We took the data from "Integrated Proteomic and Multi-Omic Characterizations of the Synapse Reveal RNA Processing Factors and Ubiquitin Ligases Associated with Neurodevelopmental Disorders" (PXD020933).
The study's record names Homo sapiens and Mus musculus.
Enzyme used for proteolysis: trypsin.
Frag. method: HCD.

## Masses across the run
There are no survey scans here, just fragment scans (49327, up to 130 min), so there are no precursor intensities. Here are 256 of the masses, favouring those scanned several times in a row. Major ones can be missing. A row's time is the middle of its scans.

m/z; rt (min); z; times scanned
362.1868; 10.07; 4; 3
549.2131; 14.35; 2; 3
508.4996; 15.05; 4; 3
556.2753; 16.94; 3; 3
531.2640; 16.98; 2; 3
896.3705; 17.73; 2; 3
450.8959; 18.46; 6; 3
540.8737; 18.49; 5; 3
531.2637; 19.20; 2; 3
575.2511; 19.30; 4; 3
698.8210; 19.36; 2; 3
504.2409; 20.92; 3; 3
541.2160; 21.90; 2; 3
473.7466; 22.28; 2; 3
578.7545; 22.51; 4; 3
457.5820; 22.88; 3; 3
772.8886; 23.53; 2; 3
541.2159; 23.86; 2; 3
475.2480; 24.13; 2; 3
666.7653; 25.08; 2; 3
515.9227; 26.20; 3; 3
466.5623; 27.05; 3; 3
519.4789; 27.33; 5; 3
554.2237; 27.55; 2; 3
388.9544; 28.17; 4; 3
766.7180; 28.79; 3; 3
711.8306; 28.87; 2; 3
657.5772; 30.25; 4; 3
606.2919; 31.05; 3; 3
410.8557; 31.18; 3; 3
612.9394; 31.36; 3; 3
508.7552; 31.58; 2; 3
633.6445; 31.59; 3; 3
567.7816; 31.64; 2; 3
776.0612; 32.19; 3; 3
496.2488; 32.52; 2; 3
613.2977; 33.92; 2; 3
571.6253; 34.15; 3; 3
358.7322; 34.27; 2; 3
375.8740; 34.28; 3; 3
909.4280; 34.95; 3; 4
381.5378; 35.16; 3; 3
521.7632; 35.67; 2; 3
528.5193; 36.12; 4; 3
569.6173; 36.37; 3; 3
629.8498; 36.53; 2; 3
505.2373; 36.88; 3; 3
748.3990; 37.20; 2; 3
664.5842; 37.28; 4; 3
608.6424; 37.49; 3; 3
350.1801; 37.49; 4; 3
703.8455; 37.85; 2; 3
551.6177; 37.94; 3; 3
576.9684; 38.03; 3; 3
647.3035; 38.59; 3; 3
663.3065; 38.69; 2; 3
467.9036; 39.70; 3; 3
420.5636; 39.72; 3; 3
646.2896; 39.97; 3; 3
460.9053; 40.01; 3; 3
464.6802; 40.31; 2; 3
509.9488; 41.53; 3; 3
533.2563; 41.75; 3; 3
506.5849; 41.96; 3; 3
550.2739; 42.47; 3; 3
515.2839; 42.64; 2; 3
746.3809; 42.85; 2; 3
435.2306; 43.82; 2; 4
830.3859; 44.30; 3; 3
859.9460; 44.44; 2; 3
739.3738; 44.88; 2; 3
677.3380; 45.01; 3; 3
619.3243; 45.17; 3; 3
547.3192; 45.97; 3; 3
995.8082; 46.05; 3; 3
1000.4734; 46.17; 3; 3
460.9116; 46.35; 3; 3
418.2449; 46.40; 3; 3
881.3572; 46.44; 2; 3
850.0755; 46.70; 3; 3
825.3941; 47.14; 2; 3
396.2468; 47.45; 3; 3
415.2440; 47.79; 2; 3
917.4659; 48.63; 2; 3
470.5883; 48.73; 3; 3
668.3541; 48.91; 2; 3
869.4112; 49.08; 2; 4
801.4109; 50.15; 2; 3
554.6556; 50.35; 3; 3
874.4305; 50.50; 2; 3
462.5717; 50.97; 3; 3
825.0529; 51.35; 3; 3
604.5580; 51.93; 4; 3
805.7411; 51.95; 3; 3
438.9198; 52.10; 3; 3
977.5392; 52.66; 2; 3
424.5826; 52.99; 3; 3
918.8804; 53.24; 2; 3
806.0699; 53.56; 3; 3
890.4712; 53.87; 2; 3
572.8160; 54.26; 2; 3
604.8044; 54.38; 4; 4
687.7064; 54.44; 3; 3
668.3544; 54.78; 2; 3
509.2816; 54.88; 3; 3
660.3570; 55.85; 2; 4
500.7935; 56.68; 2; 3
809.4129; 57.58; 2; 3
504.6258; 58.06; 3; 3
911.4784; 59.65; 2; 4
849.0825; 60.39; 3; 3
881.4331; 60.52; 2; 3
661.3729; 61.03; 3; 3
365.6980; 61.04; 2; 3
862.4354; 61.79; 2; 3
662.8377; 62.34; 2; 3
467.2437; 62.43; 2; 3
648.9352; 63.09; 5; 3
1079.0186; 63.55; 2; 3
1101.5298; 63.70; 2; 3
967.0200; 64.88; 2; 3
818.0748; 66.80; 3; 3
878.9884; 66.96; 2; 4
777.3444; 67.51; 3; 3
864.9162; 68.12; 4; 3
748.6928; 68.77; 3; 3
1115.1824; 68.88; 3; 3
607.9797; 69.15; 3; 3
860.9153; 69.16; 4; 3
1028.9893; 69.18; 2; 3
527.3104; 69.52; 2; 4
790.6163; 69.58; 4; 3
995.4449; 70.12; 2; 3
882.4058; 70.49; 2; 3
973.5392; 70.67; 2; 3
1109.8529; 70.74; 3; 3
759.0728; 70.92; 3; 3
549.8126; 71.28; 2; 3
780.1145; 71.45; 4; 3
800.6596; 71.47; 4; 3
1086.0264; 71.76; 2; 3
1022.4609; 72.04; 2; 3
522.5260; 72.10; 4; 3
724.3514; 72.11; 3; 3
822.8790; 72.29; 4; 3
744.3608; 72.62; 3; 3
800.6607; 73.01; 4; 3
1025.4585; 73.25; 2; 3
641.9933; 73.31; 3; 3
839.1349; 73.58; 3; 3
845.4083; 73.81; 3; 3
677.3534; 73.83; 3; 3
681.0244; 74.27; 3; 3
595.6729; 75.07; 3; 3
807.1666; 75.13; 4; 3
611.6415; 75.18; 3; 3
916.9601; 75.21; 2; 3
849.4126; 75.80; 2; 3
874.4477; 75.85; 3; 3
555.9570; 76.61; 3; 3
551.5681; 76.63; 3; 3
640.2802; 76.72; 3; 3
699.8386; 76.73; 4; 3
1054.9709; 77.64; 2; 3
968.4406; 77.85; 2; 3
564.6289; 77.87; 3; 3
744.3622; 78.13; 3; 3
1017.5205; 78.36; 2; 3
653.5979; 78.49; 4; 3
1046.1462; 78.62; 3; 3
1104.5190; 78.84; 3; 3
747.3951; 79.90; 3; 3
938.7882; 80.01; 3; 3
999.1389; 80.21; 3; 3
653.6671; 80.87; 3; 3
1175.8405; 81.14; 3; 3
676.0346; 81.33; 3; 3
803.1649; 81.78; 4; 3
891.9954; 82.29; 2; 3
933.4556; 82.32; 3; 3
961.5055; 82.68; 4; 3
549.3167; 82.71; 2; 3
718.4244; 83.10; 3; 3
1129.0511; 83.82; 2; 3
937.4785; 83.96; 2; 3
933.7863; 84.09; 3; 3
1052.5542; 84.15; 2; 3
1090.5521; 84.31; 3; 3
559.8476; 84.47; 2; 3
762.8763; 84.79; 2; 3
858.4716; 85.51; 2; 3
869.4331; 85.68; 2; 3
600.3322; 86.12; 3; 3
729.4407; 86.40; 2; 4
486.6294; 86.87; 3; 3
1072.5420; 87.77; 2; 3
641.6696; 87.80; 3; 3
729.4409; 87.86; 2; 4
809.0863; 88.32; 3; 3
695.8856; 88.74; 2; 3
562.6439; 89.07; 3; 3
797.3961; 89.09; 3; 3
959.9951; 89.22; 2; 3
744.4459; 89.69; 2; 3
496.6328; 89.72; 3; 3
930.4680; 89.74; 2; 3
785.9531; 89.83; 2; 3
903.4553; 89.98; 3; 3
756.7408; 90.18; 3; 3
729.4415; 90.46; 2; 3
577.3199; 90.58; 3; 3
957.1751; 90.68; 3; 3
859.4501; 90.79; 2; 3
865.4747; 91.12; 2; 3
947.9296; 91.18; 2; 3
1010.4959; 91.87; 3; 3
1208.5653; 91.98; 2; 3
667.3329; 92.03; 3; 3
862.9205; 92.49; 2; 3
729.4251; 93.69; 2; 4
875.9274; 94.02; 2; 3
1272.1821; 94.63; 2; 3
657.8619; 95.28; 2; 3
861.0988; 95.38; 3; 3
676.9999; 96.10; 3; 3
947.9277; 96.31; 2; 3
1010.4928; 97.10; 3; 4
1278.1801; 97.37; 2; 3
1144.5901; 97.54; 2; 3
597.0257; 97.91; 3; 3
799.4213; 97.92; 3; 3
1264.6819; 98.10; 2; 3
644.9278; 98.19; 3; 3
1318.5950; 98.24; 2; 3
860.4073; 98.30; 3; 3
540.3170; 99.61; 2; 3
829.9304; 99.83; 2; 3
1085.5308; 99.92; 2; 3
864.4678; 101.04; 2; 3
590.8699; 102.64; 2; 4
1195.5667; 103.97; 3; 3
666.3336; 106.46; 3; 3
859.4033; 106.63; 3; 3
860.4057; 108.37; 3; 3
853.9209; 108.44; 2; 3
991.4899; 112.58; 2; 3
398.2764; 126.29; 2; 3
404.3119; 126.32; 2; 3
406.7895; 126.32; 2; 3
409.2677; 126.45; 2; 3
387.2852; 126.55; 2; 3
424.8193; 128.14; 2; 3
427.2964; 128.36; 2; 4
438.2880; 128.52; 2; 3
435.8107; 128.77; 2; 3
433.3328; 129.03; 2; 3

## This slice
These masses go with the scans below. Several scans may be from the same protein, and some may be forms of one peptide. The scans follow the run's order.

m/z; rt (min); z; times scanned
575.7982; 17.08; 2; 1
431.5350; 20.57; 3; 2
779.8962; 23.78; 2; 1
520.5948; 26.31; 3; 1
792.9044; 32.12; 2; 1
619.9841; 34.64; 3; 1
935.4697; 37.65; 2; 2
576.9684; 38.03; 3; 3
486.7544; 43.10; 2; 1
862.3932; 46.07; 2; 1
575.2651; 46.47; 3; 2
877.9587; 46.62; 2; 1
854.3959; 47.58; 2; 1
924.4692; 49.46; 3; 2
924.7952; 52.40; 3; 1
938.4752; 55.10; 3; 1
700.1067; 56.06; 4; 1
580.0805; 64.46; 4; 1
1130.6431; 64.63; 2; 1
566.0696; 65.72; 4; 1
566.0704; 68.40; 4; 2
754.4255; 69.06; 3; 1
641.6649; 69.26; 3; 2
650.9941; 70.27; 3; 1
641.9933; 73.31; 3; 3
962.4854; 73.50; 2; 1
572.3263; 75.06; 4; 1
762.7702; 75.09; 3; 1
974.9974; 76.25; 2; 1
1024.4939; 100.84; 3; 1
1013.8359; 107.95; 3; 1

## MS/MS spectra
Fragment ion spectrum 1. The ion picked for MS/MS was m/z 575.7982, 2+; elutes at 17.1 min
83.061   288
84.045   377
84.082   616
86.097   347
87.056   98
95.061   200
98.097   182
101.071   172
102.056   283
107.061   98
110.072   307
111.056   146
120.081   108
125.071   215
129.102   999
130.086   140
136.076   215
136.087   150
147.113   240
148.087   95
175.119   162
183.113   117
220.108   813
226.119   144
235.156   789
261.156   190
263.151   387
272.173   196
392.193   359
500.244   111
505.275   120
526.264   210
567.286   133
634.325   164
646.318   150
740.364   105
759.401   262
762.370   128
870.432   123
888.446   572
Candidate: (+26.02)-VHELEQQNK
Match confidence: leaning, 70%
From: Neurofilament light polypeptide (NEFL, P07196), if the peptide is right
Fragment matches:
E-H2O immonium 84.045
K-NH3 immonium 84.082
L/I immonium 86.097
N immonium 87.056
a1 98.097
Q immonium 101.071
E immonium 102.056
H immonium 110.072
y1-H2O 129.102
y1-NH3 130.086
y1 147.113
a2 235.156
y2 261.156
b2 263.151
b3 392.193
y4-NH3 500.244
b4 505.275
p-NH3++ 567.286
b5 634.325
y5 646.318
y6 759.401
y7-H2O 870.432
y7 888.446

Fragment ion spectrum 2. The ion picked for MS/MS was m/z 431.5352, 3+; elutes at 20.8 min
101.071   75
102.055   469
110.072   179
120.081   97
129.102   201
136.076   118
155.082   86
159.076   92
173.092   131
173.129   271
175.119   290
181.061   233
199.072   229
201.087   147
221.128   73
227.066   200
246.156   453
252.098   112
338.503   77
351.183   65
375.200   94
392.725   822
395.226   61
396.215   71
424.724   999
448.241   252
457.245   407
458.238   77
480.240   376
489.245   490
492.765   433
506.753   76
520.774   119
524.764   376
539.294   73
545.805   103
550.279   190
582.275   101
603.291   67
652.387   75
Candidate: EDAEGRLM(+15.99)EAR
Match confidence: confident, 99%
From: Neurofilament light polypeptide (NEFL, P07196)
Fragment matches:
a1 102.055
AE-CO internal 173.092
y1 175.119
AE internal 201.087
b2-H2O 227.066
y2 246.156
y3 375.200
y7-CH4SO++ 392.725
y6++ 396.215
y7++ 424.724
y8-CH4SO++ 457.245
y4-CH4SO 458.238
y8-H2O++ 480.240
y8++ 489.245
y9-CH4SO++ 492.765
y9++ 524.764
y10-CH4SO++ 550.279
y10++ 582.275

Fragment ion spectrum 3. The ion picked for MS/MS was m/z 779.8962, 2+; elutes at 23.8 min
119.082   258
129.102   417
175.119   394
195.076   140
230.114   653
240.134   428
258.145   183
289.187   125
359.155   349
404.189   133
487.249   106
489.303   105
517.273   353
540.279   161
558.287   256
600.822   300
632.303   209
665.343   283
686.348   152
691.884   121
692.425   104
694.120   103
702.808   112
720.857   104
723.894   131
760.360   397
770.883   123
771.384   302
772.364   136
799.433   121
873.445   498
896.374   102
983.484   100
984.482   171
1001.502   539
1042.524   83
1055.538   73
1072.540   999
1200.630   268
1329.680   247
Candidate: TQEKAQLQDLNDR
Match confidence: confident, 99%
From: Neurofilament light polypeptide (NEFL, P07196)
Fragment matches:
y1 175.119
b2 230.114
EK-H2O internal 240.134
EK internal 258.145
b3 359.155
y3 404.189
b4 487.249
y4 517.273
b5-H2O 540.279
b5 558.287
y10++ 600.822
y5 632.303
y11++ 665.343
b6 686.348
y12-NH3++ 720.857
y6 760.360
p-NH3++ 771.384
b7 799.433
y7 873.445
y8-H2O 983.484
y8-NH3 984.482
y8 1001.502
b9 1042.524
y9 1072.540
y10 1200.630
y11 1329.680

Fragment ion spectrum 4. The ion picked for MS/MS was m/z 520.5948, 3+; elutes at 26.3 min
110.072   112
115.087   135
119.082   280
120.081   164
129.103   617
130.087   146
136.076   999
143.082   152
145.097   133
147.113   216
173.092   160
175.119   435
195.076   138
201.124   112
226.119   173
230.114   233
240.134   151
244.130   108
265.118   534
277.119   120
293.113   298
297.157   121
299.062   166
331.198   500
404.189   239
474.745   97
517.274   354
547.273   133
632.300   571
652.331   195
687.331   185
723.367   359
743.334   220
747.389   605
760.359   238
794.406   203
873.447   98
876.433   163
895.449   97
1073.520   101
Relative to scan 3, this peptide measures about 0.98 Da heavier. Shared peaks include that scan's b2, y1, y3, y4, y5, y6 and y7. Moved by the same mass: scan 3's b6 to 687.331, y9 to 1073.520.
Candidate: TQEKAQ(+0.98)LQDLNDR
Match confidence: confident, 98%
From: Neurofilament light polypeptide (NEFL, P07196)
Fragment matches:
y1 175.119
b2 230.114
b4++ 244.130
y3 404.189
y4 517.274
y5 632.300
b6 687.331
y6-NH3 743.334
y6 760.359
y7 873.447
y9 1073.520

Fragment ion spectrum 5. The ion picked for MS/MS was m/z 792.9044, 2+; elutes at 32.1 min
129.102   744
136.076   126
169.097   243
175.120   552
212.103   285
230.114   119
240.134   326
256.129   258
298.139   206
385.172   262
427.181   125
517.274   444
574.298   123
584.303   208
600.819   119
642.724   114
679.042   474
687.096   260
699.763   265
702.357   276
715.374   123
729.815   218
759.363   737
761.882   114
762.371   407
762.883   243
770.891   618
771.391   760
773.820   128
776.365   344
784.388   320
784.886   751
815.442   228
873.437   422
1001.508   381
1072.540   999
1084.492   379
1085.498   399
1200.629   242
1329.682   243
Against scan 3, the neutral mass is about 26.02 Da heavier. Shared peaks include that scan's y1, y4, y7, y8, y9, y10, y10++ and y11. Shifted by that mass: scan 3's b2 to 256.129, b3 to 385.172, b5 to 584.303.
Candidate: (+26.02)-TQEKAQLQDLNDR
Match confidence: leaning, 80%
From: Neurofilament light polypeptide (NEFL, P07196), if the peptide is right
Fragment matches:
y1 175.120
b2 256.129
b3 385.172
y4 517.274
b5 584.303
y10++ 600.819
p-NH3++ 784.388
y7 873.437
y8 1001.508
y9 1072.540
y10 1200.629
y11 1329.682

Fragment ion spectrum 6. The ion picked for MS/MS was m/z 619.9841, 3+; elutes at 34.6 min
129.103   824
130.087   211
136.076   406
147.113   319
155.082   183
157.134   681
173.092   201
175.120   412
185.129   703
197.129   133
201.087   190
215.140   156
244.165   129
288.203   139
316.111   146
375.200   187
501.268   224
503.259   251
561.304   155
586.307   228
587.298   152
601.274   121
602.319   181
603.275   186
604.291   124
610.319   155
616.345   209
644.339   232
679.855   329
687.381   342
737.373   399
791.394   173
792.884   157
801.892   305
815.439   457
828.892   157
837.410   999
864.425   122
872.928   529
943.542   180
Candidate: LAAEDATNEKQALQGE(+14.02)R
Match confidence: fairly confident, 85%
From: Neurofilament light polypeptide (NEFL, P07196)
Fragment matches:
AT-H2O internal 155.082
a2 157.134
AT internal 173.092
y1 175.120
b2 185.129
AE internal 201.087
y3 375.200
y4 503.259
y5 616.345
y11++ 644.339
y12++ 679.855
y6 687.381
y13++ 737.373
y14-H2O++ 792.884
y14++ 801.892
y7 815.439
y15-NH3++ 828.892
y15++ 837.410
y16++ 872.928
y8 943.542

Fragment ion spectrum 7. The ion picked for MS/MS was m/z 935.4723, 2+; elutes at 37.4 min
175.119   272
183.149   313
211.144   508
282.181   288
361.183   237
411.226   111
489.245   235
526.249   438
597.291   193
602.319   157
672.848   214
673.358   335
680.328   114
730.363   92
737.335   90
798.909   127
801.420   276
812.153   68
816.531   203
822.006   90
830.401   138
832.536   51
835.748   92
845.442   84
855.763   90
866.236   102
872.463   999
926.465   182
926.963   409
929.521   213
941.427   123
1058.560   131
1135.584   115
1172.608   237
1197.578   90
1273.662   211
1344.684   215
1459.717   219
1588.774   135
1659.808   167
Candidate: (+26.02)-LAAEDATNEKQALQGER
Match confidence: fairly confident, 85%
From: Neurofilament light polypeptide (NEFL, P07196)
Fragment matches:
y1 175.119
a2 183.149
b2 211.144
b3 282.181
y3 361.183
b4 411.226
y4 489.245
b5 526.249
b6 597.291
y5 602.319
y12++ 672.848
y6 673.358
b7-H2O 680.328
y13++ 730.363
y7 801.420
y15++ 830.401
p-H2O++ 926.465
p-NH3++ 926.963
y8 929.521
b9 941.427
y9 1058.560
y10 1172.608
b11 1197.578
y11 1273.662
y12 1344.684
y13 1459.717
y14 1588.774
y15 1659.808

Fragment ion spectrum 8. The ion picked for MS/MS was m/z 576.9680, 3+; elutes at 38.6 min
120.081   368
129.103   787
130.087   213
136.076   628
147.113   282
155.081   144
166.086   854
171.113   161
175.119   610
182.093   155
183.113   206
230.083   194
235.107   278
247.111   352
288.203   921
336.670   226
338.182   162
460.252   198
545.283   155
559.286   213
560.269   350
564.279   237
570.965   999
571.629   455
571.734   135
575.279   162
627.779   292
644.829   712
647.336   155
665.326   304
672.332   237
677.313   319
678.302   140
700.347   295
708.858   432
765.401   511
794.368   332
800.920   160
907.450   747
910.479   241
Candidate: QALQGEREGLEETLR
Match confidence: confident, 99%
From: Neurofilament light polypeptide (NEFL, P07196)
Fragment matches:
y1 175.119
b2-H2O 182.093
y2 288.203
p-H2O+++ 570.965
y11++ 644.829
y5 647.336
y12-NH3++ 700.347
y12++ 708.858
y13++ 765.401
y14++ 800.920

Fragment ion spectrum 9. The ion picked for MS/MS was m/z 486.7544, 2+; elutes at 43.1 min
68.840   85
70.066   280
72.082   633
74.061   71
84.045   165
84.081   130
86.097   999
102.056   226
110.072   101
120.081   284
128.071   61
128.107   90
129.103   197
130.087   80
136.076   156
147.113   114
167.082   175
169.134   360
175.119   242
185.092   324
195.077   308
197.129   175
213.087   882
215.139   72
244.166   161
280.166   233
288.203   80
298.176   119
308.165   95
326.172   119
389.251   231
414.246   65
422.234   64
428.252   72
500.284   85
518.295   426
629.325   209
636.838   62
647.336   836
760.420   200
Against scan 8, this peptide measures about 756.39 Da lighter. Shared peaks include scan 8's y1, y2 and y5.
Candidate: (+26.02)-EGLEETLR
Match confidence: leaning, 75%
From: Neurofilament light polypeptide (NEFL, P07196), if the peptide is right
Fragment matches:
T immonium 74.061
E-H2O immonium 84.045
L/I immonium 86.097
E immonium 102.056
a1 128.071
y1 175.119
a2 185.092
b2-H2O 195.077
TL-H2O internal 197.129
b2 213.087
TL internal 215.139
y2 288.203
a3 298.176
b3-H2O 308.165
b3 326.172
y3 389.251
y4-H2O 500.284
y4 518.295
y5-H2O 629.325
y5 647.336
y6 760.420

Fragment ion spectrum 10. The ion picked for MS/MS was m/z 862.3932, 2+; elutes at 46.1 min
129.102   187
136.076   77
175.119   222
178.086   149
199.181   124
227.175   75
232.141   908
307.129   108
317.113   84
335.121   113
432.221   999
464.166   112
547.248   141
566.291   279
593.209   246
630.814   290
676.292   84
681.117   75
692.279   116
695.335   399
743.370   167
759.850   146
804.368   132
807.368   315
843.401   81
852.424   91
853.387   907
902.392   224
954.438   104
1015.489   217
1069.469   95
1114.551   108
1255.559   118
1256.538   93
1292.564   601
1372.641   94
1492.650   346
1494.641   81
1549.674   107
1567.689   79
Candidate: (+42.01)-YEEEVLSREDAEGR
Match confidence: fairly confident, 85%
From: Neurofilament light polypeptide (NEFL, P07196)
Fragment matches:
Y immonium 136.076
y1 175.119
a1 178.086
y2 232.141
a2 307.129
b2-H2O 317.113
b2 335.121
y4 432.221
b3 464.166
y5 547.248
y10++ 566.291
b4 593.209
y11++ 630.814
y6 676.292
b5 692.279
y12++ 695.335
y13++ 759.850
p-H2O++ 853.387
y8-NH3 902.392
y9-NH3 1015.489
y10-NH3 1114.551
b10 1292.564
y12-NH3 1372.641
b12 1492.650
b13 1549.674

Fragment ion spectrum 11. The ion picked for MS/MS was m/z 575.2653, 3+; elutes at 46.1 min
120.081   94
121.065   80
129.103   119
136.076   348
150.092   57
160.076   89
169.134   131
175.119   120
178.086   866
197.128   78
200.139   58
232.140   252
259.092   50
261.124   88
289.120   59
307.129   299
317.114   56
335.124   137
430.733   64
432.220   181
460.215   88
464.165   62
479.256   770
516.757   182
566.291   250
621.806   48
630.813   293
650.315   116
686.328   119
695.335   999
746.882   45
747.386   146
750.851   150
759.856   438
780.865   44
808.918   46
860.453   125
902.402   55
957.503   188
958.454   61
Same neutral mass as scan 10, in a different charge state and at about the same time. Shared peaks include that scan's b3, y1, y2, y4, y10++, y11++, y12++ and y13++.
Candidate: (+42.01)-YEEEVLSREDAEGR
Match confidence: leaning, 80%
From: Neurofilament light polypeptide (NEFL, P07196), if the peptide is right
Fragment matches:
Y immonium 136.076
y1 175.119
a1 178.086
y2 232.140
EE internal 259.092
a2 307.129
b2-H2O 317.114
b2 335.124
y4 432.220
y8++ 460.215
b3 464.165
y9++ 516.757
y10++ 566.291
y11-H2O++ 621.806
y11++ 630.813
y12-H2O++ 686.328
y12++ 695.335
y13-H2O++ 750.851
y13++ 759.856
y8-NH3 902.402

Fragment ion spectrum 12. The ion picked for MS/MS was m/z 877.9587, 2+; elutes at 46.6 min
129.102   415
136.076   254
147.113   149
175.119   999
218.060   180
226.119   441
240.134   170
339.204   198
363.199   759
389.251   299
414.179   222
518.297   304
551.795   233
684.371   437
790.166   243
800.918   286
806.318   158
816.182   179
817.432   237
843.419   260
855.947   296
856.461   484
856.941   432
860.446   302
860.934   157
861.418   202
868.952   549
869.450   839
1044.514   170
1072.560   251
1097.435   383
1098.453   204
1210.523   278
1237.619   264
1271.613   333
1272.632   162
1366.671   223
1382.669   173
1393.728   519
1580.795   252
Candidate: (+26.02)-QALQGEREGLEETLR
Match confidence: fairly confident, 90%
From: Neurofilament light polypeptide (NEFL, P07196)
Fragment matches:
y1 175.119
b2 226.119
b3 339.204
y3 389.251
y4 518.297
y9++ 551.795
y14++ 800.918
p-H2O++ 868.952
p-NH3++ 869.450
b11 1237.619
b12 1366.671
b14 1580.795

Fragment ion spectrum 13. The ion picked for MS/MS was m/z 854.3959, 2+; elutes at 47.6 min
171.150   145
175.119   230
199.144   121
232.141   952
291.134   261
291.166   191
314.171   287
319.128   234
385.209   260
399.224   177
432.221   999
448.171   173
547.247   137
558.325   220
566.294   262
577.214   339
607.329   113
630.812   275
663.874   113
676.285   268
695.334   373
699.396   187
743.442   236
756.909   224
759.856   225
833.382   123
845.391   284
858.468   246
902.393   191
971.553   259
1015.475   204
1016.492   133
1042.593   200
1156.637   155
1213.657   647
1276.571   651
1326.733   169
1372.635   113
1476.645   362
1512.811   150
Compared with scan 10, the neutral mass is about 15.99 Da lighter. Shared peaks include scan 10's y1, y2, y4, y5, y10++, y11++, y12++ and y13++. Moved by the same mass: scan 10's b2 to 319.128, b3 to 448.171, b4 to 577.214, b5 to 676.285, b10 to 1276.571.
Candidate: (+26.02)-YEEEVLSREDAEGR
Match confidence: fairly confident, 85%
From: Neurofilament light polypeptide (NEFL, P07196)
Fragment matches:
y1 175.119
y2 232.141
a2 291.134
b2 319.128
y4 432.221
b3 448.171
y5 547.247
y10++ 566.294
b4 577.214
y11++ 630.812
b5 676.285
y12++ 695.334
y13++ 759.856
p-H2O++ 845.391
y8-NH3 902.393
b8-NH3 1015.475
b10 1276.571
y12-NH3 1372.635
b12 1476.645

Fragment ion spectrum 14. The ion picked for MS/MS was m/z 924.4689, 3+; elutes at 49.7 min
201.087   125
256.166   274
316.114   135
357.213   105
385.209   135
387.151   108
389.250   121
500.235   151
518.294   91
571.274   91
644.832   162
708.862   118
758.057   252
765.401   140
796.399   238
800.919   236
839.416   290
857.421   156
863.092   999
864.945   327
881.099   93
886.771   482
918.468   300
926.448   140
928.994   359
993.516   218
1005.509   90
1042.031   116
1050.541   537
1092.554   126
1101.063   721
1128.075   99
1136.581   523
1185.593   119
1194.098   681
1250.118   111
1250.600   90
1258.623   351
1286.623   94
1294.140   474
Relative to scan 8, the neutral mass is about 1042.50 Da heavier. Recurring here: that scan's y11++, y12++, y13++ and y14++.
Candidate: LAAEDATNEKQALQGEREGLEETLR
Match confidence: confident, 99%
From: Neurofilament light polypeptide (NEFL, P07196)
Fragment matches:
AE internal 201.087
b3 256.166
AED internal 316.114
a4 357.213
b4 385.209
AAED internal 387.151
y3 389.250
b5 500.235
y4 518.294
b6 571.274
y11++ 644.832
y12++ 708.862
y13++ 765.401
y14++ 800.919
y22+++ 839.416
y23+++ 863.092
y15++ 864.945
y24+++ 886.771
p-H2O+++ 918.468
y16++ 928.994
y17++ 993.516
y18-NH3++ 1042.031
y18++ 1050.541
y19-NH3++ 1092.554
y19++ 1101.063
y20-NH3++ 1128.075
y20++ 1136.581
y21-NH3++ 1185.593
y21++ 1194.098
y22-NH3++ 1250.118
y22++ 1258.623
y23++ 1294.140

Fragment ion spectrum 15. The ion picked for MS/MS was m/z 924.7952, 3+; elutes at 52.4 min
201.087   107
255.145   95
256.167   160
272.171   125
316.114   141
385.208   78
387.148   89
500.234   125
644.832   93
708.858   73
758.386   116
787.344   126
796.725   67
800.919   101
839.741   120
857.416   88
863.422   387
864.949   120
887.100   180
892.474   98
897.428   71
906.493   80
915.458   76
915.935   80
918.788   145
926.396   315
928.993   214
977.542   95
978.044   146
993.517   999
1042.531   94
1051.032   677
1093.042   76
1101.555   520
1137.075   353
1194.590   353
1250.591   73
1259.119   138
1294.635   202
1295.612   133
Relative to scan 14, this peptide measures about 0.98 Da heavier. Shared peaks include scan 14's b4, b5, y11++, y12++, y14++, y15++, y16++ and y17++. Moved by the same mass, divided by the ion's charge: scan 14's y18++ to 1051.032, y19++ to 1101.555, y20++ to 1137.075, y21++ to 1194.590, y22++ to 1259.119.
Candidate: LAAEDATN(+0.98)EKQALQGEREGLEETLR
Match confidence: confident, 99%
From: Neurofilament light polypeptide (NEFL, P07196)
Fragment matches:
AE internal 201.087
b3 256.167
AED internal 316.114
b4 385.208
b5 500.234
y11++ 644.832
y12++ 708.858
b8 787.344
y14++ 800.919
y22+++ 839.741
y23+++ 863.422
y15++ 864.949
y24+++ 887.100
p-H2O+++ 918.788
y16++ 928.993
y17++ 993.517
y18++ 1051.032
y19-NH3++ 1093.042
y19++ 1101.555
y20++ 1137.075
y21++ 1194.590
y22-NH3++ 1250.591
y22++ 1259.119
y23++ 1294.635

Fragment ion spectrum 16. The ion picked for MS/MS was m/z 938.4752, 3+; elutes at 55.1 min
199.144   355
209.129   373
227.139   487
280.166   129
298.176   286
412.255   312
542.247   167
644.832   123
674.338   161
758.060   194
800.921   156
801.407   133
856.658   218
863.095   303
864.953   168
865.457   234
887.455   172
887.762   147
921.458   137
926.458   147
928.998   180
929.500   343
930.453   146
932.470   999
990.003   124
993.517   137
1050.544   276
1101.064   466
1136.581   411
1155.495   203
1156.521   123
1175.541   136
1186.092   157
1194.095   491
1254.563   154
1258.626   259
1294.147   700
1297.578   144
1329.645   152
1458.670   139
Against scan 14, this peptide measures about 42.02 Da heavier. Recurring here: scan 14's y17++, y18++, y19++, y20++, y21++, y22++, y23++ and y23+++. Moved by the same mass: that scan's b3 to 298.176, b5 to 542.247.
Candidate: (+42.01)-LAAEDATNEKQALQGEREGLEETLR
Match confidence: leaning, 80%
From: Neurofilament light polypeptide (NEFL, P07196), if the peptide is right
Fragment matches:
a2 199.144
b2-H2O 209.129
b2 227.139
b3-H2O 280.166
b3 298.176
b5 542.247
y11++ 644.832
y14++ 800.921
y23+++ 863.095
y15++ 864.953
y15++ isotope 865.457
y16++ 928.998
y16++ isotope 929.500
p-H2O+++ 932.470
y17++ 993.517
y18++ 1050.544
y19++ 1101.064
y20++ 1136.581
y21++ 1194.095
y22++ 1258.626
y23++ 1294.147
y24++ 1329.645

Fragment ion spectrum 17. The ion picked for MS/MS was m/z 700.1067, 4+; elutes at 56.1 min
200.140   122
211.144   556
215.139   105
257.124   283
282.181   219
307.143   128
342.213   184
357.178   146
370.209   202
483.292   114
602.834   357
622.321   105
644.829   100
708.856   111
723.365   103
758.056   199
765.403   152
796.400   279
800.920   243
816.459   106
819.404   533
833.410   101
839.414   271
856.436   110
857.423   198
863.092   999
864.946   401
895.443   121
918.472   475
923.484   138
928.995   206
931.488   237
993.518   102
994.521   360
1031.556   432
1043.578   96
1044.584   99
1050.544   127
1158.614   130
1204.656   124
Against scan 14, the neutral mass is about 26.01 Da heavier. The peaks in common include scan 14's y13++, y14++, y15++, y16++, y17++, y18++, y22+++ and y23+++. Moved by the same mass: scan 14's b3 to 282.181.
Candidate: (+26.02)-LAAEDATNEKQALQGEREGLEETLR
Match confidence: tentative, 60%
From: Neurofilament light polypeptide (NEFL, P07196), if the peptide is right
Fragment matches:
b2 211.144
TL internal 215.139
b3 282.181
ALQG internal 370.209
y11++ 644.829
y12++ 708.856
y20+++ 758.056
y13++ 765.403
y21+++ 796.400
y14++ 800.920
y22+++ 839.414
y15-NH3++ 856.436
y23+++ 863.092
y15++ 864.946
y16++ 928.995
y17++ 993.518
y18++ 1050.544

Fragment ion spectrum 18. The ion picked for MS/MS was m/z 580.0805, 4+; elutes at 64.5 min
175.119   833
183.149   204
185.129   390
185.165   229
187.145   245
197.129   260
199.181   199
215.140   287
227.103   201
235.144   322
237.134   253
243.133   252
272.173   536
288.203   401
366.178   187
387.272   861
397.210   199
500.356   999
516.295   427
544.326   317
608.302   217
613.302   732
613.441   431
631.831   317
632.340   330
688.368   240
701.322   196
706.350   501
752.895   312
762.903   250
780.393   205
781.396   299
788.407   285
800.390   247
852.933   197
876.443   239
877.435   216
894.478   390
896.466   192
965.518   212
Candidate: VHELEQQNK(+57.02)VLEAELLVLR
Match confidence: leaning, 70%
From: Neurofilament light polypeptide (NEFL, P07196), if the peptide is right
Fragment matches:
y1 175.119
EL-CO internal 215.140
b2 237.134
EL internal 243.133
y2 288.203
b3 366.178
y3 387.272
y4 500.356
b5 608.302
y5 613.441
b10++ 631.831
b11++ 688.368
b12++ 752.895
b13++ 788.407
b14++ 852.933

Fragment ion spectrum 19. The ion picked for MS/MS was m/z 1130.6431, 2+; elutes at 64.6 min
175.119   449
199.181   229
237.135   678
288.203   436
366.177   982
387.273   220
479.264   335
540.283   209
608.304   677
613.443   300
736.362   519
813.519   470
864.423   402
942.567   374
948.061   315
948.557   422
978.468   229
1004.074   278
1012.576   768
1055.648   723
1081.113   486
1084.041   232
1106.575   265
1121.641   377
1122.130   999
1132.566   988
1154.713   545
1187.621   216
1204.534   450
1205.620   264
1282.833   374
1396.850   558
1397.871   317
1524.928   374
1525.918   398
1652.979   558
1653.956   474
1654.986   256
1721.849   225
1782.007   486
Candidate: VHELEQQNKVLEAELLVLR
Match confidence: confident, 99%
From: Neurofilament light polypeptide (NEFL, P07196)
Fragment matches:
y1 175.119
b2 237.135
y2 288.203
b3 366.177
y3 387.273
b4 479.264
b5 608.304
y5 613.443
b6 736.362
y7 813.519
b7 864.423
y8 942.567
y16++ 948.061
y16++ isotope 948.557
b8 978.468
y17-NH3++ 1004.074
y17++ 1012.576
y9 1055.648
y18++ 1081.113
b9 1106.575
p-H2O++ 1121.641
p-NH3++ 1122.130
y10 1154.713
b10-H2O 1187.621
b10 1205.620
y11 1282.833
y12 1396.850
y13 1524.928
y14 1652.979
y15 1782.007

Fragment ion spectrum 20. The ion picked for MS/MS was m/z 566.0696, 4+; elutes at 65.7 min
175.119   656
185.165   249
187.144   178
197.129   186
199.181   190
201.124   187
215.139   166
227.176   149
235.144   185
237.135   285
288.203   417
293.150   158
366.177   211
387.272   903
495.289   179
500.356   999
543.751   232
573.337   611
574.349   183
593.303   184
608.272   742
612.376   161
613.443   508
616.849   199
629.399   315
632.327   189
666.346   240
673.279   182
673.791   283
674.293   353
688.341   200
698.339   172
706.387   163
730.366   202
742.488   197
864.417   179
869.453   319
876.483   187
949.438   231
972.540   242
Against scan 19, this peptide measures about 0.98 Da heavier. Shared peaks include that scan's b2, b3, b7, y1, y2, y3 and y5.
Candidate: VHELEQQN(+0.98)KVLEAELLVLR
Match confidence: tentative, 60%
Alternatives: VHELEQQNKVLEAELLVLR at M+1 (doubtful, 10%); VHELEQ(+0.98)QNKVLEAELLVLR (doubtful, 5%); VHELEQQ(+0.98)NKVLEAELLVLR (doubtful, 5%)
From: Neurofilament light polypeptide (NEFL, P07196)
Fragment matches (top candidate):
y1 175.119
b2 237.135
y2 288.203
b3 366.177
y3 387.272
y4 500.356
y5 613.443
y6 742.488
b7 864.417

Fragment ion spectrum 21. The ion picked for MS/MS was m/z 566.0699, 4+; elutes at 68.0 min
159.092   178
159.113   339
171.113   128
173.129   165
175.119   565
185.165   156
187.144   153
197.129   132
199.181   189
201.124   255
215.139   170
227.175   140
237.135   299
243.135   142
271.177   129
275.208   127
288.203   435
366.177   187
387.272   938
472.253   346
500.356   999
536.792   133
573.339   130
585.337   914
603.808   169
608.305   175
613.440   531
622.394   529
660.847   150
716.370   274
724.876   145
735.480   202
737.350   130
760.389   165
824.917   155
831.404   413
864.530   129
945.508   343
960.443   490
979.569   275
Relative to scan 19, the neutral mass is about 0.98 Da heavier. The peaks in common include that scan's b2, b3, b5, y1, y2, y3 and y5. Moved by the same mass: scan 19's b6 to 737.350.
Candidate: VHELEQ(+0.98)QNKVLEAELLVLR
Match confidence: leaning, 70%
Alternatives: VHELEQQN(+0.98)KVLEAELLVLR (doubtful, 20%); VHELEQQ(+0.98)NKVLEAELLVLR (doubtful, 5%)
The peaks do not settle the modification site.
From: Neurofilament light polypeptide (NEFL, P07196)
Fragment matches (top candidate):
y1 175.119
LL-CO internal 199.181
EL-CO internal 215.139
LL internal 227.175
b2 237.135
EL internal 243.135
y2-NH3 271.177
y2 288.203
b3 366.177
y3 387.272
y4 500.356
b10++ 603.808
b5 608.305
y5 613.440
b12++ 724.876
b6 737.350
b13++ 760.389
b14++ 824.917

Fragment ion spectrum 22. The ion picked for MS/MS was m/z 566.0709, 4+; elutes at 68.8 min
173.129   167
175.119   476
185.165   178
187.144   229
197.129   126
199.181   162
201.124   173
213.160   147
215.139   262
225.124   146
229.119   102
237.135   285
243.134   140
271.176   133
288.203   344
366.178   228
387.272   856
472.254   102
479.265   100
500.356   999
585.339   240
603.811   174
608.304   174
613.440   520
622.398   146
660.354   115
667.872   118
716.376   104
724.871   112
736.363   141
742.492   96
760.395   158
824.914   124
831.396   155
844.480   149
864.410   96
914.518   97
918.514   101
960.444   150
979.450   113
Compared with scan 19, this peptide measures about 0.98 Da heavier. Recurring here: scan 19's b3, b4, b5, b6, y1, y2, y3 and y5. Shifted by that mass: scan 19's b8 to 979.450.
Candidate: VHELEQQN(+0.98)KVLEAELLVLR
Match confidence: fairly confident, 90%
Alternatives: VHELEQQ(+0.98)NKVLEAELLVLR (doubtful, 5%)
The peaks do not settle the modification site.
From: Neurofilament light polypeptide (NEFL, P07196)
Fragment matches (top candidate):
y1 175.119
VL-CO internal 185.165
VL internal 213.160
EL-CO internal 215.139
EL-H2O internal 225.124
b2 237.135
EL internal 243.134
y2-NH3 271.176
y2 288.203
b3 366.178
y3 387.272
b4 479.265
y4 500.356
b10++ 603.811
b5 608.304
y5 613.440
b11++ 660.354
b12++ 724.871
b6 736.363
b13++ 760.395
b14++ 824.914
b8 979.450

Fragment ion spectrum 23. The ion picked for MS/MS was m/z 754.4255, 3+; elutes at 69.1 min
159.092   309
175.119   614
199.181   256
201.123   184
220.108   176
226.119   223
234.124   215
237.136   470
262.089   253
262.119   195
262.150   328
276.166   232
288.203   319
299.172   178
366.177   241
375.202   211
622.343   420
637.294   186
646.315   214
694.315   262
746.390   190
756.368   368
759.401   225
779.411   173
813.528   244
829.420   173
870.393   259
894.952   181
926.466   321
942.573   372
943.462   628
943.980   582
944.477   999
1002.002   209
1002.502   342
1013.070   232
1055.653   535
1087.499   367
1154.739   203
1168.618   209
Candidate: VHELEQQN(+0.98)KVLEAELLVLR
Match confidence: tentative, 50%
Alternatives: VHELEQ(+0.98)QNKVLEAELLVLR (doubtful, 15%); VHELEQQ(+0.98)NKVLEAELLVLR (doubtful, 15%)
The peaks do not settle the modification site.
From: Neurofilament light polypeptide (NEFL, P07196)
Fragment matches (top candidate):
y1 175.119
b2 237.136
y2 288.203
b3 366.177
y7 813.528
y8 942.573
y17++ 1013.070
y9 1055.653
y10 1154.739

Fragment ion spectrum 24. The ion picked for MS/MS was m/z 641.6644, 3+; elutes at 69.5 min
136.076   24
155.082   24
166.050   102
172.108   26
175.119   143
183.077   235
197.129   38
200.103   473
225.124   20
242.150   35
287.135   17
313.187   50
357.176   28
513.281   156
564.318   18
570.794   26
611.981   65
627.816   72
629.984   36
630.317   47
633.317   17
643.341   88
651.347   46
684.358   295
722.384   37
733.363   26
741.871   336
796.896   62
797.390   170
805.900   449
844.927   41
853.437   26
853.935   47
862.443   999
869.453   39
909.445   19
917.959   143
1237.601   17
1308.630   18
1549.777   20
Candidate: AQLQDLNDRFASFIER
Match confidence: confident, 99%
From: Neurofilament light polypeptide (NEFL, P07196)
Fragment matches:
a2 172.108
y1 175.119
b2-NH3 183.077
b2 200.103
QL internal 242.150
y2-NH3 287.135
b3 313.187
LQD internal 357.176
y8++ 513.281
y4 564.318
y9++ 570.794
y10++ 627.816
y5 651.347
y11++ 684.358
y6 722.384
y12-NH3++ 733.363
y12++ 741.871
y13-H2O++ 796.896
y13-NH3++ 797.390
y13++ 805.900
y14-H2O++ 853.437
y14-NH3++ 853.935
y14++ 862.443
y7 869.453
y15-NH3++ 917.959
y10-NH3 1237.601

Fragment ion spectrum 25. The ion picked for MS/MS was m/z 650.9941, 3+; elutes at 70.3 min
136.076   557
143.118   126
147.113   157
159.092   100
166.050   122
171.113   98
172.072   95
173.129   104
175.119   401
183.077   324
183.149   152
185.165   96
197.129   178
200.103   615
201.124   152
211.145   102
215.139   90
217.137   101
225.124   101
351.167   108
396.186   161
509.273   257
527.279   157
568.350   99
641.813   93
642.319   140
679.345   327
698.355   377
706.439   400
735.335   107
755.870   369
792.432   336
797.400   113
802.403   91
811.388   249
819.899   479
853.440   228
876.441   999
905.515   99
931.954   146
Compared with scan 24, the neutral mass is about 27.99 Da heavier. Shared peaks include that scan's b2 and y1. Shifted by that mass, divided by the ion's charge: that scan's y5 to 679.345, y8++ to 527.279, y10++ to 641.813, y11++ to 698.355, y12++ to 755.870.
Candidate: AQLQDLNDRFAS(+27.99)FIER
Match confidence: fairly confident, 85%
From: Neurofilament light polypeptide (NEFL, P07196)
Fragment matches:
y1 175.119
b2-NH3 183.077
b2 200.103
y8++ 527.279
y10++ 641.813
y10++ isotope 642.319
y5 679.345
y11++ 698.355
y12++ 755.870
y13-NH3++ 811.388
y13++ 819.899
y14++ 876.441
y15-NH3++ 931.954

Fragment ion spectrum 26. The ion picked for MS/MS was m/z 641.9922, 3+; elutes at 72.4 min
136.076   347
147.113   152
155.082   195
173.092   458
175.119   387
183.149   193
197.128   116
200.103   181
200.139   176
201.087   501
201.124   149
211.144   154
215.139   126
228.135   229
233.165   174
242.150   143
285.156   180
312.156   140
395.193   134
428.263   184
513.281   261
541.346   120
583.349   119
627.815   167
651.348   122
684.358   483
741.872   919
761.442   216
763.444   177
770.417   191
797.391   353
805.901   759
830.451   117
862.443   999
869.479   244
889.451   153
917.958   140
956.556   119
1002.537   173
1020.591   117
Relative to scan 24, this peptide measures about 0.98 Da heavier. Shared peaks include scan 24's y1, y5, y8++, y10++, y11++, y12++, y13++ and y14++. Shifted by that mass: scan 24's b2 to 201.087.
Candidate: AQ(+0.98)LQDLNDRFASFIER
Match confidence: fairly confident, 90%
Alternatives: AQLQDLNDRFASFIER at M+1 (doubtful, 5%)
A deamidated peptide is hard to tell from a heavier isotope of the unmodified one.
From: Neurofilament light polypeptide (NEFL, P07196)
Fragment matches (top candidate):
a2 173.092
y1 175.119
LN-CO internal 200.139
b2 201.087
LN internal 228.135
LQ internal 242.150
y8++ 513.281
y10++ 627.815
y5 651.348
y11++ 684.358
y12++ 741.872
y13-NH3++ 797.391
y13++ 805.901
y14++ 862.443
y15-H2O++ 917.958

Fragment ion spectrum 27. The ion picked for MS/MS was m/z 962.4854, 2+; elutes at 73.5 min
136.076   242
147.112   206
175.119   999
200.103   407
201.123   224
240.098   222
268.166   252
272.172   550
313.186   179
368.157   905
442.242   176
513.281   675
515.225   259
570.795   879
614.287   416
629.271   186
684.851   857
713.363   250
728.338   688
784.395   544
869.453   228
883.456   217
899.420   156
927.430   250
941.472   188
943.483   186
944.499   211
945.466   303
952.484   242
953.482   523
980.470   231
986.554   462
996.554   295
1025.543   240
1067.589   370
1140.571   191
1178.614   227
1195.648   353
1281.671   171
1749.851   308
Against scan 24, the neutral mass is about 0.98 Da heavier. The peaks in common include scan 24's b2, b3, y1, y7, y8++ and y9++. Moved by the same mass, divided by the ion's charge: that scan's y11++ to 684.851.
Candidate: AQLQDLN(+0.98)DRFASFIER
Match confidence: fairly confident, 85%
From: Neurofilament light polypeptide (NEFL, P07196)
Fragment matches:
y1 175.119
b2 200.103
b3 313.186
y8++ 513.281
y9++ 570.795
y11++ 684.851
y7 869.453
b8 899.420
p-H2O++ 953.482
b15 1749.851

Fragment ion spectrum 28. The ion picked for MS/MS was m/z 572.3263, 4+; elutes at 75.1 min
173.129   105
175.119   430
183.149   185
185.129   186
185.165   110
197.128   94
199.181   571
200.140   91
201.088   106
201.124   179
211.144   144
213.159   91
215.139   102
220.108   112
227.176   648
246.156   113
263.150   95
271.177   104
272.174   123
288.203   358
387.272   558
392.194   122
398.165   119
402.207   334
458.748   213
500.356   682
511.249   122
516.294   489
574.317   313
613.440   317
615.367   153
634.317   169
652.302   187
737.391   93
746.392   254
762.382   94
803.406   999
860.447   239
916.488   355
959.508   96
Relative to scan 19, the neutral mass is about 26.00 Da heavier. The peaks in common include that scan's y1, y2, y3 and y5. Shifted by that mass: that scan's b5 to 634.317, b6 to 762.382.
Candidate: (+26.02)-VHELEQQNKVLEAELLVLR
Match confidence: fairly confident, 90%
From: Neurofilament light polypeptide (NEFL, P07196)
Fragment matches:
y1 175.119
b2 263.150
y2-NH3 271.177
y2 288.203
y3 387.272
b3 392.194
y4 500.356
y5 613.440
b5 634.317
b12++ 737.391
b6 762.382

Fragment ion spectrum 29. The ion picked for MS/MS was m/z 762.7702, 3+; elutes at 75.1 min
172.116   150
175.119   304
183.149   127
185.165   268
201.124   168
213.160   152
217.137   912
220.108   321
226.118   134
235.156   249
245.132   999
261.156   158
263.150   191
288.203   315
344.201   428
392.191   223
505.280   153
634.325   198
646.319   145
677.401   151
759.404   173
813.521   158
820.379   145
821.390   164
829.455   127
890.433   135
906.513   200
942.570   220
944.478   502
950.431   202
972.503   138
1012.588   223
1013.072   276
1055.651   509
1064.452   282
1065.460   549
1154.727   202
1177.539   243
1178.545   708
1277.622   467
Same neutral mass as scan 28, in a different charge state and at about the same time. The peaks in common include that scan's b2, b3, b5, y1 and y2.
Candidate: (+26.02)-VHELEQQNKVLEAELLVLR
Match confidence: fairly confident, 85%
From: Neurofilament light polypeptide (NEFL, P07196)
Fragment matches:
y1 175.119
a2 235.156
b2 263.150
y2 288.203
b3 392.191
b4 505.280
b5 634.325
y7 813.521
b7 890.433
y8 942.570
y17++ 1012.588
y9 1055.651
y10 1154.727

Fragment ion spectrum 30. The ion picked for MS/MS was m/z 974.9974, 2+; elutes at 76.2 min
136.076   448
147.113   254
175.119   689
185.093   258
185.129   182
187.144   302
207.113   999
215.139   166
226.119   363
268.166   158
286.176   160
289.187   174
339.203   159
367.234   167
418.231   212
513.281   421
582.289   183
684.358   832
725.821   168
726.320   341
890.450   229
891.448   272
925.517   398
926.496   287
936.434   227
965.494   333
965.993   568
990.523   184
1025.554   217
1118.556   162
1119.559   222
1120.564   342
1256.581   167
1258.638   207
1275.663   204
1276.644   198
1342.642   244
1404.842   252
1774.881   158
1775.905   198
Candidate: (+26.02)-AQLQDLNDRFASFIER
Match confidence: doubtful, 30%
From: Neurofilament light polypeptide (NEFL, P07196), if the peptide is right
Fragment matches:
y1 175.119
b2 226.119
b3 339.203
y8++ 513.281
b5 582.289
y11++ 684.358
p-H2O++ 965.993
y8 1025.554
b15 1774.881

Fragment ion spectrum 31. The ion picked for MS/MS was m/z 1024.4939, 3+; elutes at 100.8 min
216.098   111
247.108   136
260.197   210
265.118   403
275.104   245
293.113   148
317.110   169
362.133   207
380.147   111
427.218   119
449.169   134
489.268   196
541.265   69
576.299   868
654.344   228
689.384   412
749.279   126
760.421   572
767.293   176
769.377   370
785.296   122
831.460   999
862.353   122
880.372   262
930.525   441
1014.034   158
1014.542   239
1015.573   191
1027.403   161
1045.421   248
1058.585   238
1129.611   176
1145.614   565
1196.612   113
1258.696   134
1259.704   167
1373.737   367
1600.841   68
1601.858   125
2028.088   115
Candidate: (+42.01)-SYSSSSGSLM(+15.99)PSLENLDLSQVAAISNDLK
Match confidence: fairly confident, 85%
From: Neurofilament light polypeptide (NEFL, P07196)
Fragment matches:
SQ internal 216.098
y2 260.197
a2 265.118
b2-H2O 275.104
b2 293.113
SND internal 317.110
b3-H2O 362.133
b3 380.147
PSLE internal 427.218
b4-H2O 449.169
y4 489.268
PSLEN internal 541.265
y5 576.299
PSLENL internal 654.344
y6 689.384
y7 760.421
b8-H2O 767.293
b8 785.296
y8 831.460
b9-H2O 880.372
y9 930.525
y19++ 1014.034
y19++ isotope 1014.542
b10-H2O 1027.403
b10 1045.421
y10 1058.585
y11 1145.614
y12 1258.696
y12 isotope 1259.704
y13 1373.737
y15 1600.841

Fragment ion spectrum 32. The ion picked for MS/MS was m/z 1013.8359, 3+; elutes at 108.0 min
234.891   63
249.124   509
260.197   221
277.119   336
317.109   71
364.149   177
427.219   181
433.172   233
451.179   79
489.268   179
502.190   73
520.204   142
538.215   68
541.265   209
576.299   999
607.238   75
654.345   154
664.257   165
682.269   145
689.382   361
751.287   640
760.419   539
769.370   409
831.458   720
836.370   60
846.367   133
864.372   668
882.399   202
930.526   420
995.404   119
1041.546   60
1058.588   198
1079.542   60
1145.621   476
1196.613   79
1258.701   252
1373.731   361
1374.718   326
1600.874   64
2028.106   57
Relative to scan 31, this peptide measures about 31.97 Da lighter. The peaks in common include scan 31's y7, y8, y9, y10, y11, y12, y13 and y15.
Candidate: (+26.02)-SYSSSSGSLMPSLENLDLSQVAAISNDLK
Match confidence: fairly confident, 90%
From: Neurofilament light polypeptide (NEFL, P07196)
Fragment matches:
a2 249.124
y2 260.197
b2 277.119
SND internal 317.109
b3 364.149
PSLE internal 427.219
b4-H2O 433.172
b4 451.179
y4 489.268
b5-H2O 520.204
b5 538.215
PSLEN internal 541.265
y5 576.299
b6-H2O 607.238
PSLENL internal 654.345
b7-H2O 664.257
b7 682.269
y6 689.382
b8-H2O 751.287
y7 760.419
y8 831.458
b9-H2O 864.372
y9 930.526
b10-H2O 995.404
y10-NH3 1041.546
y10 1058.588
y11 1145.621
y12 1258.701
y13 1373.731
y15 1600.874

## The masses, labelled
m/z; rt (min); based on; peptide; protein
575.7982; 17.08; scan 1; (+26.02)-VHELEQQNK (uncertain); NEFL, if the peptide is right
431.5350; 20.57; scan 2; EDAEGRLM(+15.99)EAR; NEFL
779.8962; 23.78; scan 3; TQEKAQLQDLNDR; NEFL
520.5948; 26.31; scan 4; TQEKAQ(+0.98)LQDLNDR; NEFL
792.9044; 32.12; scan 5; (+26.02)-TQEKAQLQDLNDR (uncertain); NEFL, if the peptide is right
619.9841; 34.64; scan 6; LAAEDATNEKQALQGE(+14.02)R; NEFL
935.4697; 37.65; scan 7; (+26.02)-LAAEDATNEKQALQGER; NEFL
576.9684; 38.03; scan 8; QALQGEREGLEETLR; NEFL
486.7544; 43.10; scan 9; (+26.02)-EGLEETLR (uncertain); NEFL, if the peptide is right
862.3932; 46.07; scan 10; (+42.01)-YEEEVLSREDAEGR; NEFL
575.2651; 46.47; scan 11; (+42.01)-YEEEVLSREDAEGR (uncertain); NEFL, if the peptide is right
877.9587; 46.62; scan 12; (+26.02)-QALQGEREGLEETLR; NEFL
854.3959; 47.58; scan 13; (+26.02)-YEEEVLSREDAEGR; NEFL
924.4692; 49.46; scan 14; LAAEDATNEKQALQGEREGLEETLR; NEFL
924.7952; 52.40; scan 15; LAAEDATN(+0.98)EKQALQGEREGLEETLR; NEFL
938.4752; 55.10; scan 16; (+42.01)-LAAEDATNEKQALQGEREGLEETLR (uncertain); NEFL, if the peptide is right
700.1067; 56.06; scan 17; (+26.02)-LAAEDATNEKQALQGEREGLEETLR (uncertain); NEFL, if the peptide is right
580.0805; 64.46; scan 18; VHELEQQNK(+57.02)VLEAELLVLR (uncertain); NEFL, if the peptide is right
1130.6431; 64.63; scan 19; VHELEQQNKVLEAELLVLR; NEFL
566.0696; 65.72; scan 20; VHELEQQN(+0.98)KVLEAELLVLR (modification uncertain); NEFL
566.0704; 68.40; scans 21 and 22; VHELEQQN(+0.98)KVLEAELLVLR (site uncertain); NEFL
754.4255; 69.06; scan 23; VHELEQQN(+0.98)KVLEAELLVLR (site uncertain); NEFL
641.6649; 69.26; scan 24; AQLQDLNDRFASFIER; NEFL
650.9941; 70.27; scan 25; AQLQDLNDRFAS(+27.99)FIER; NEFL
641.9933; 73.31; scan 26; AQ(+0.98)LQDLNDRFASFIER; NEFL
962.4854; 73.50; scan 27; AQLQDLN(+0.98)DRFASFIER; NEFL
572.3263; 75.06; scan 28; (+26.02)-VHELEQQNKVLEAELLVLR; NEFL
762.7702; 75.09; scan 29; (+26.02)-VHELEQQNKVLEAELLVLR; NEFL
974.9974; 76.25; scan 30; (+26.02)-AQLQDLNDRFASFIER (only a guess); NEFL, if the peptide is right
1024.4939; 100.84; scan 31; (+42.01)-SYSSSSGSLM(+15.99)PSLENLDLSQVAAISNDLK; NEFL
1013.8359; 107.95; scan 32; (+26.02)-SYSSSSGSLMPSLENLDLSQVAAISNDLK; NEFL

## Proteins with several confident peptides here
- Scans 2, 3, 4, 6, 7, 8, 10, 12, 13, 14, 15, 19, 20, 21, 22, 23, 24, 25, 26, 27, 28, 29, 31 and 32: 9 peptides of Neurofilament light polypeptide (NEFL, P07196). These scans cover residues 56-84, 88-126, 148-172 and 178-196 of its 543 residues. Scans 1, 5, 9, 11, 16, 17, 18 and 30 may belong here too.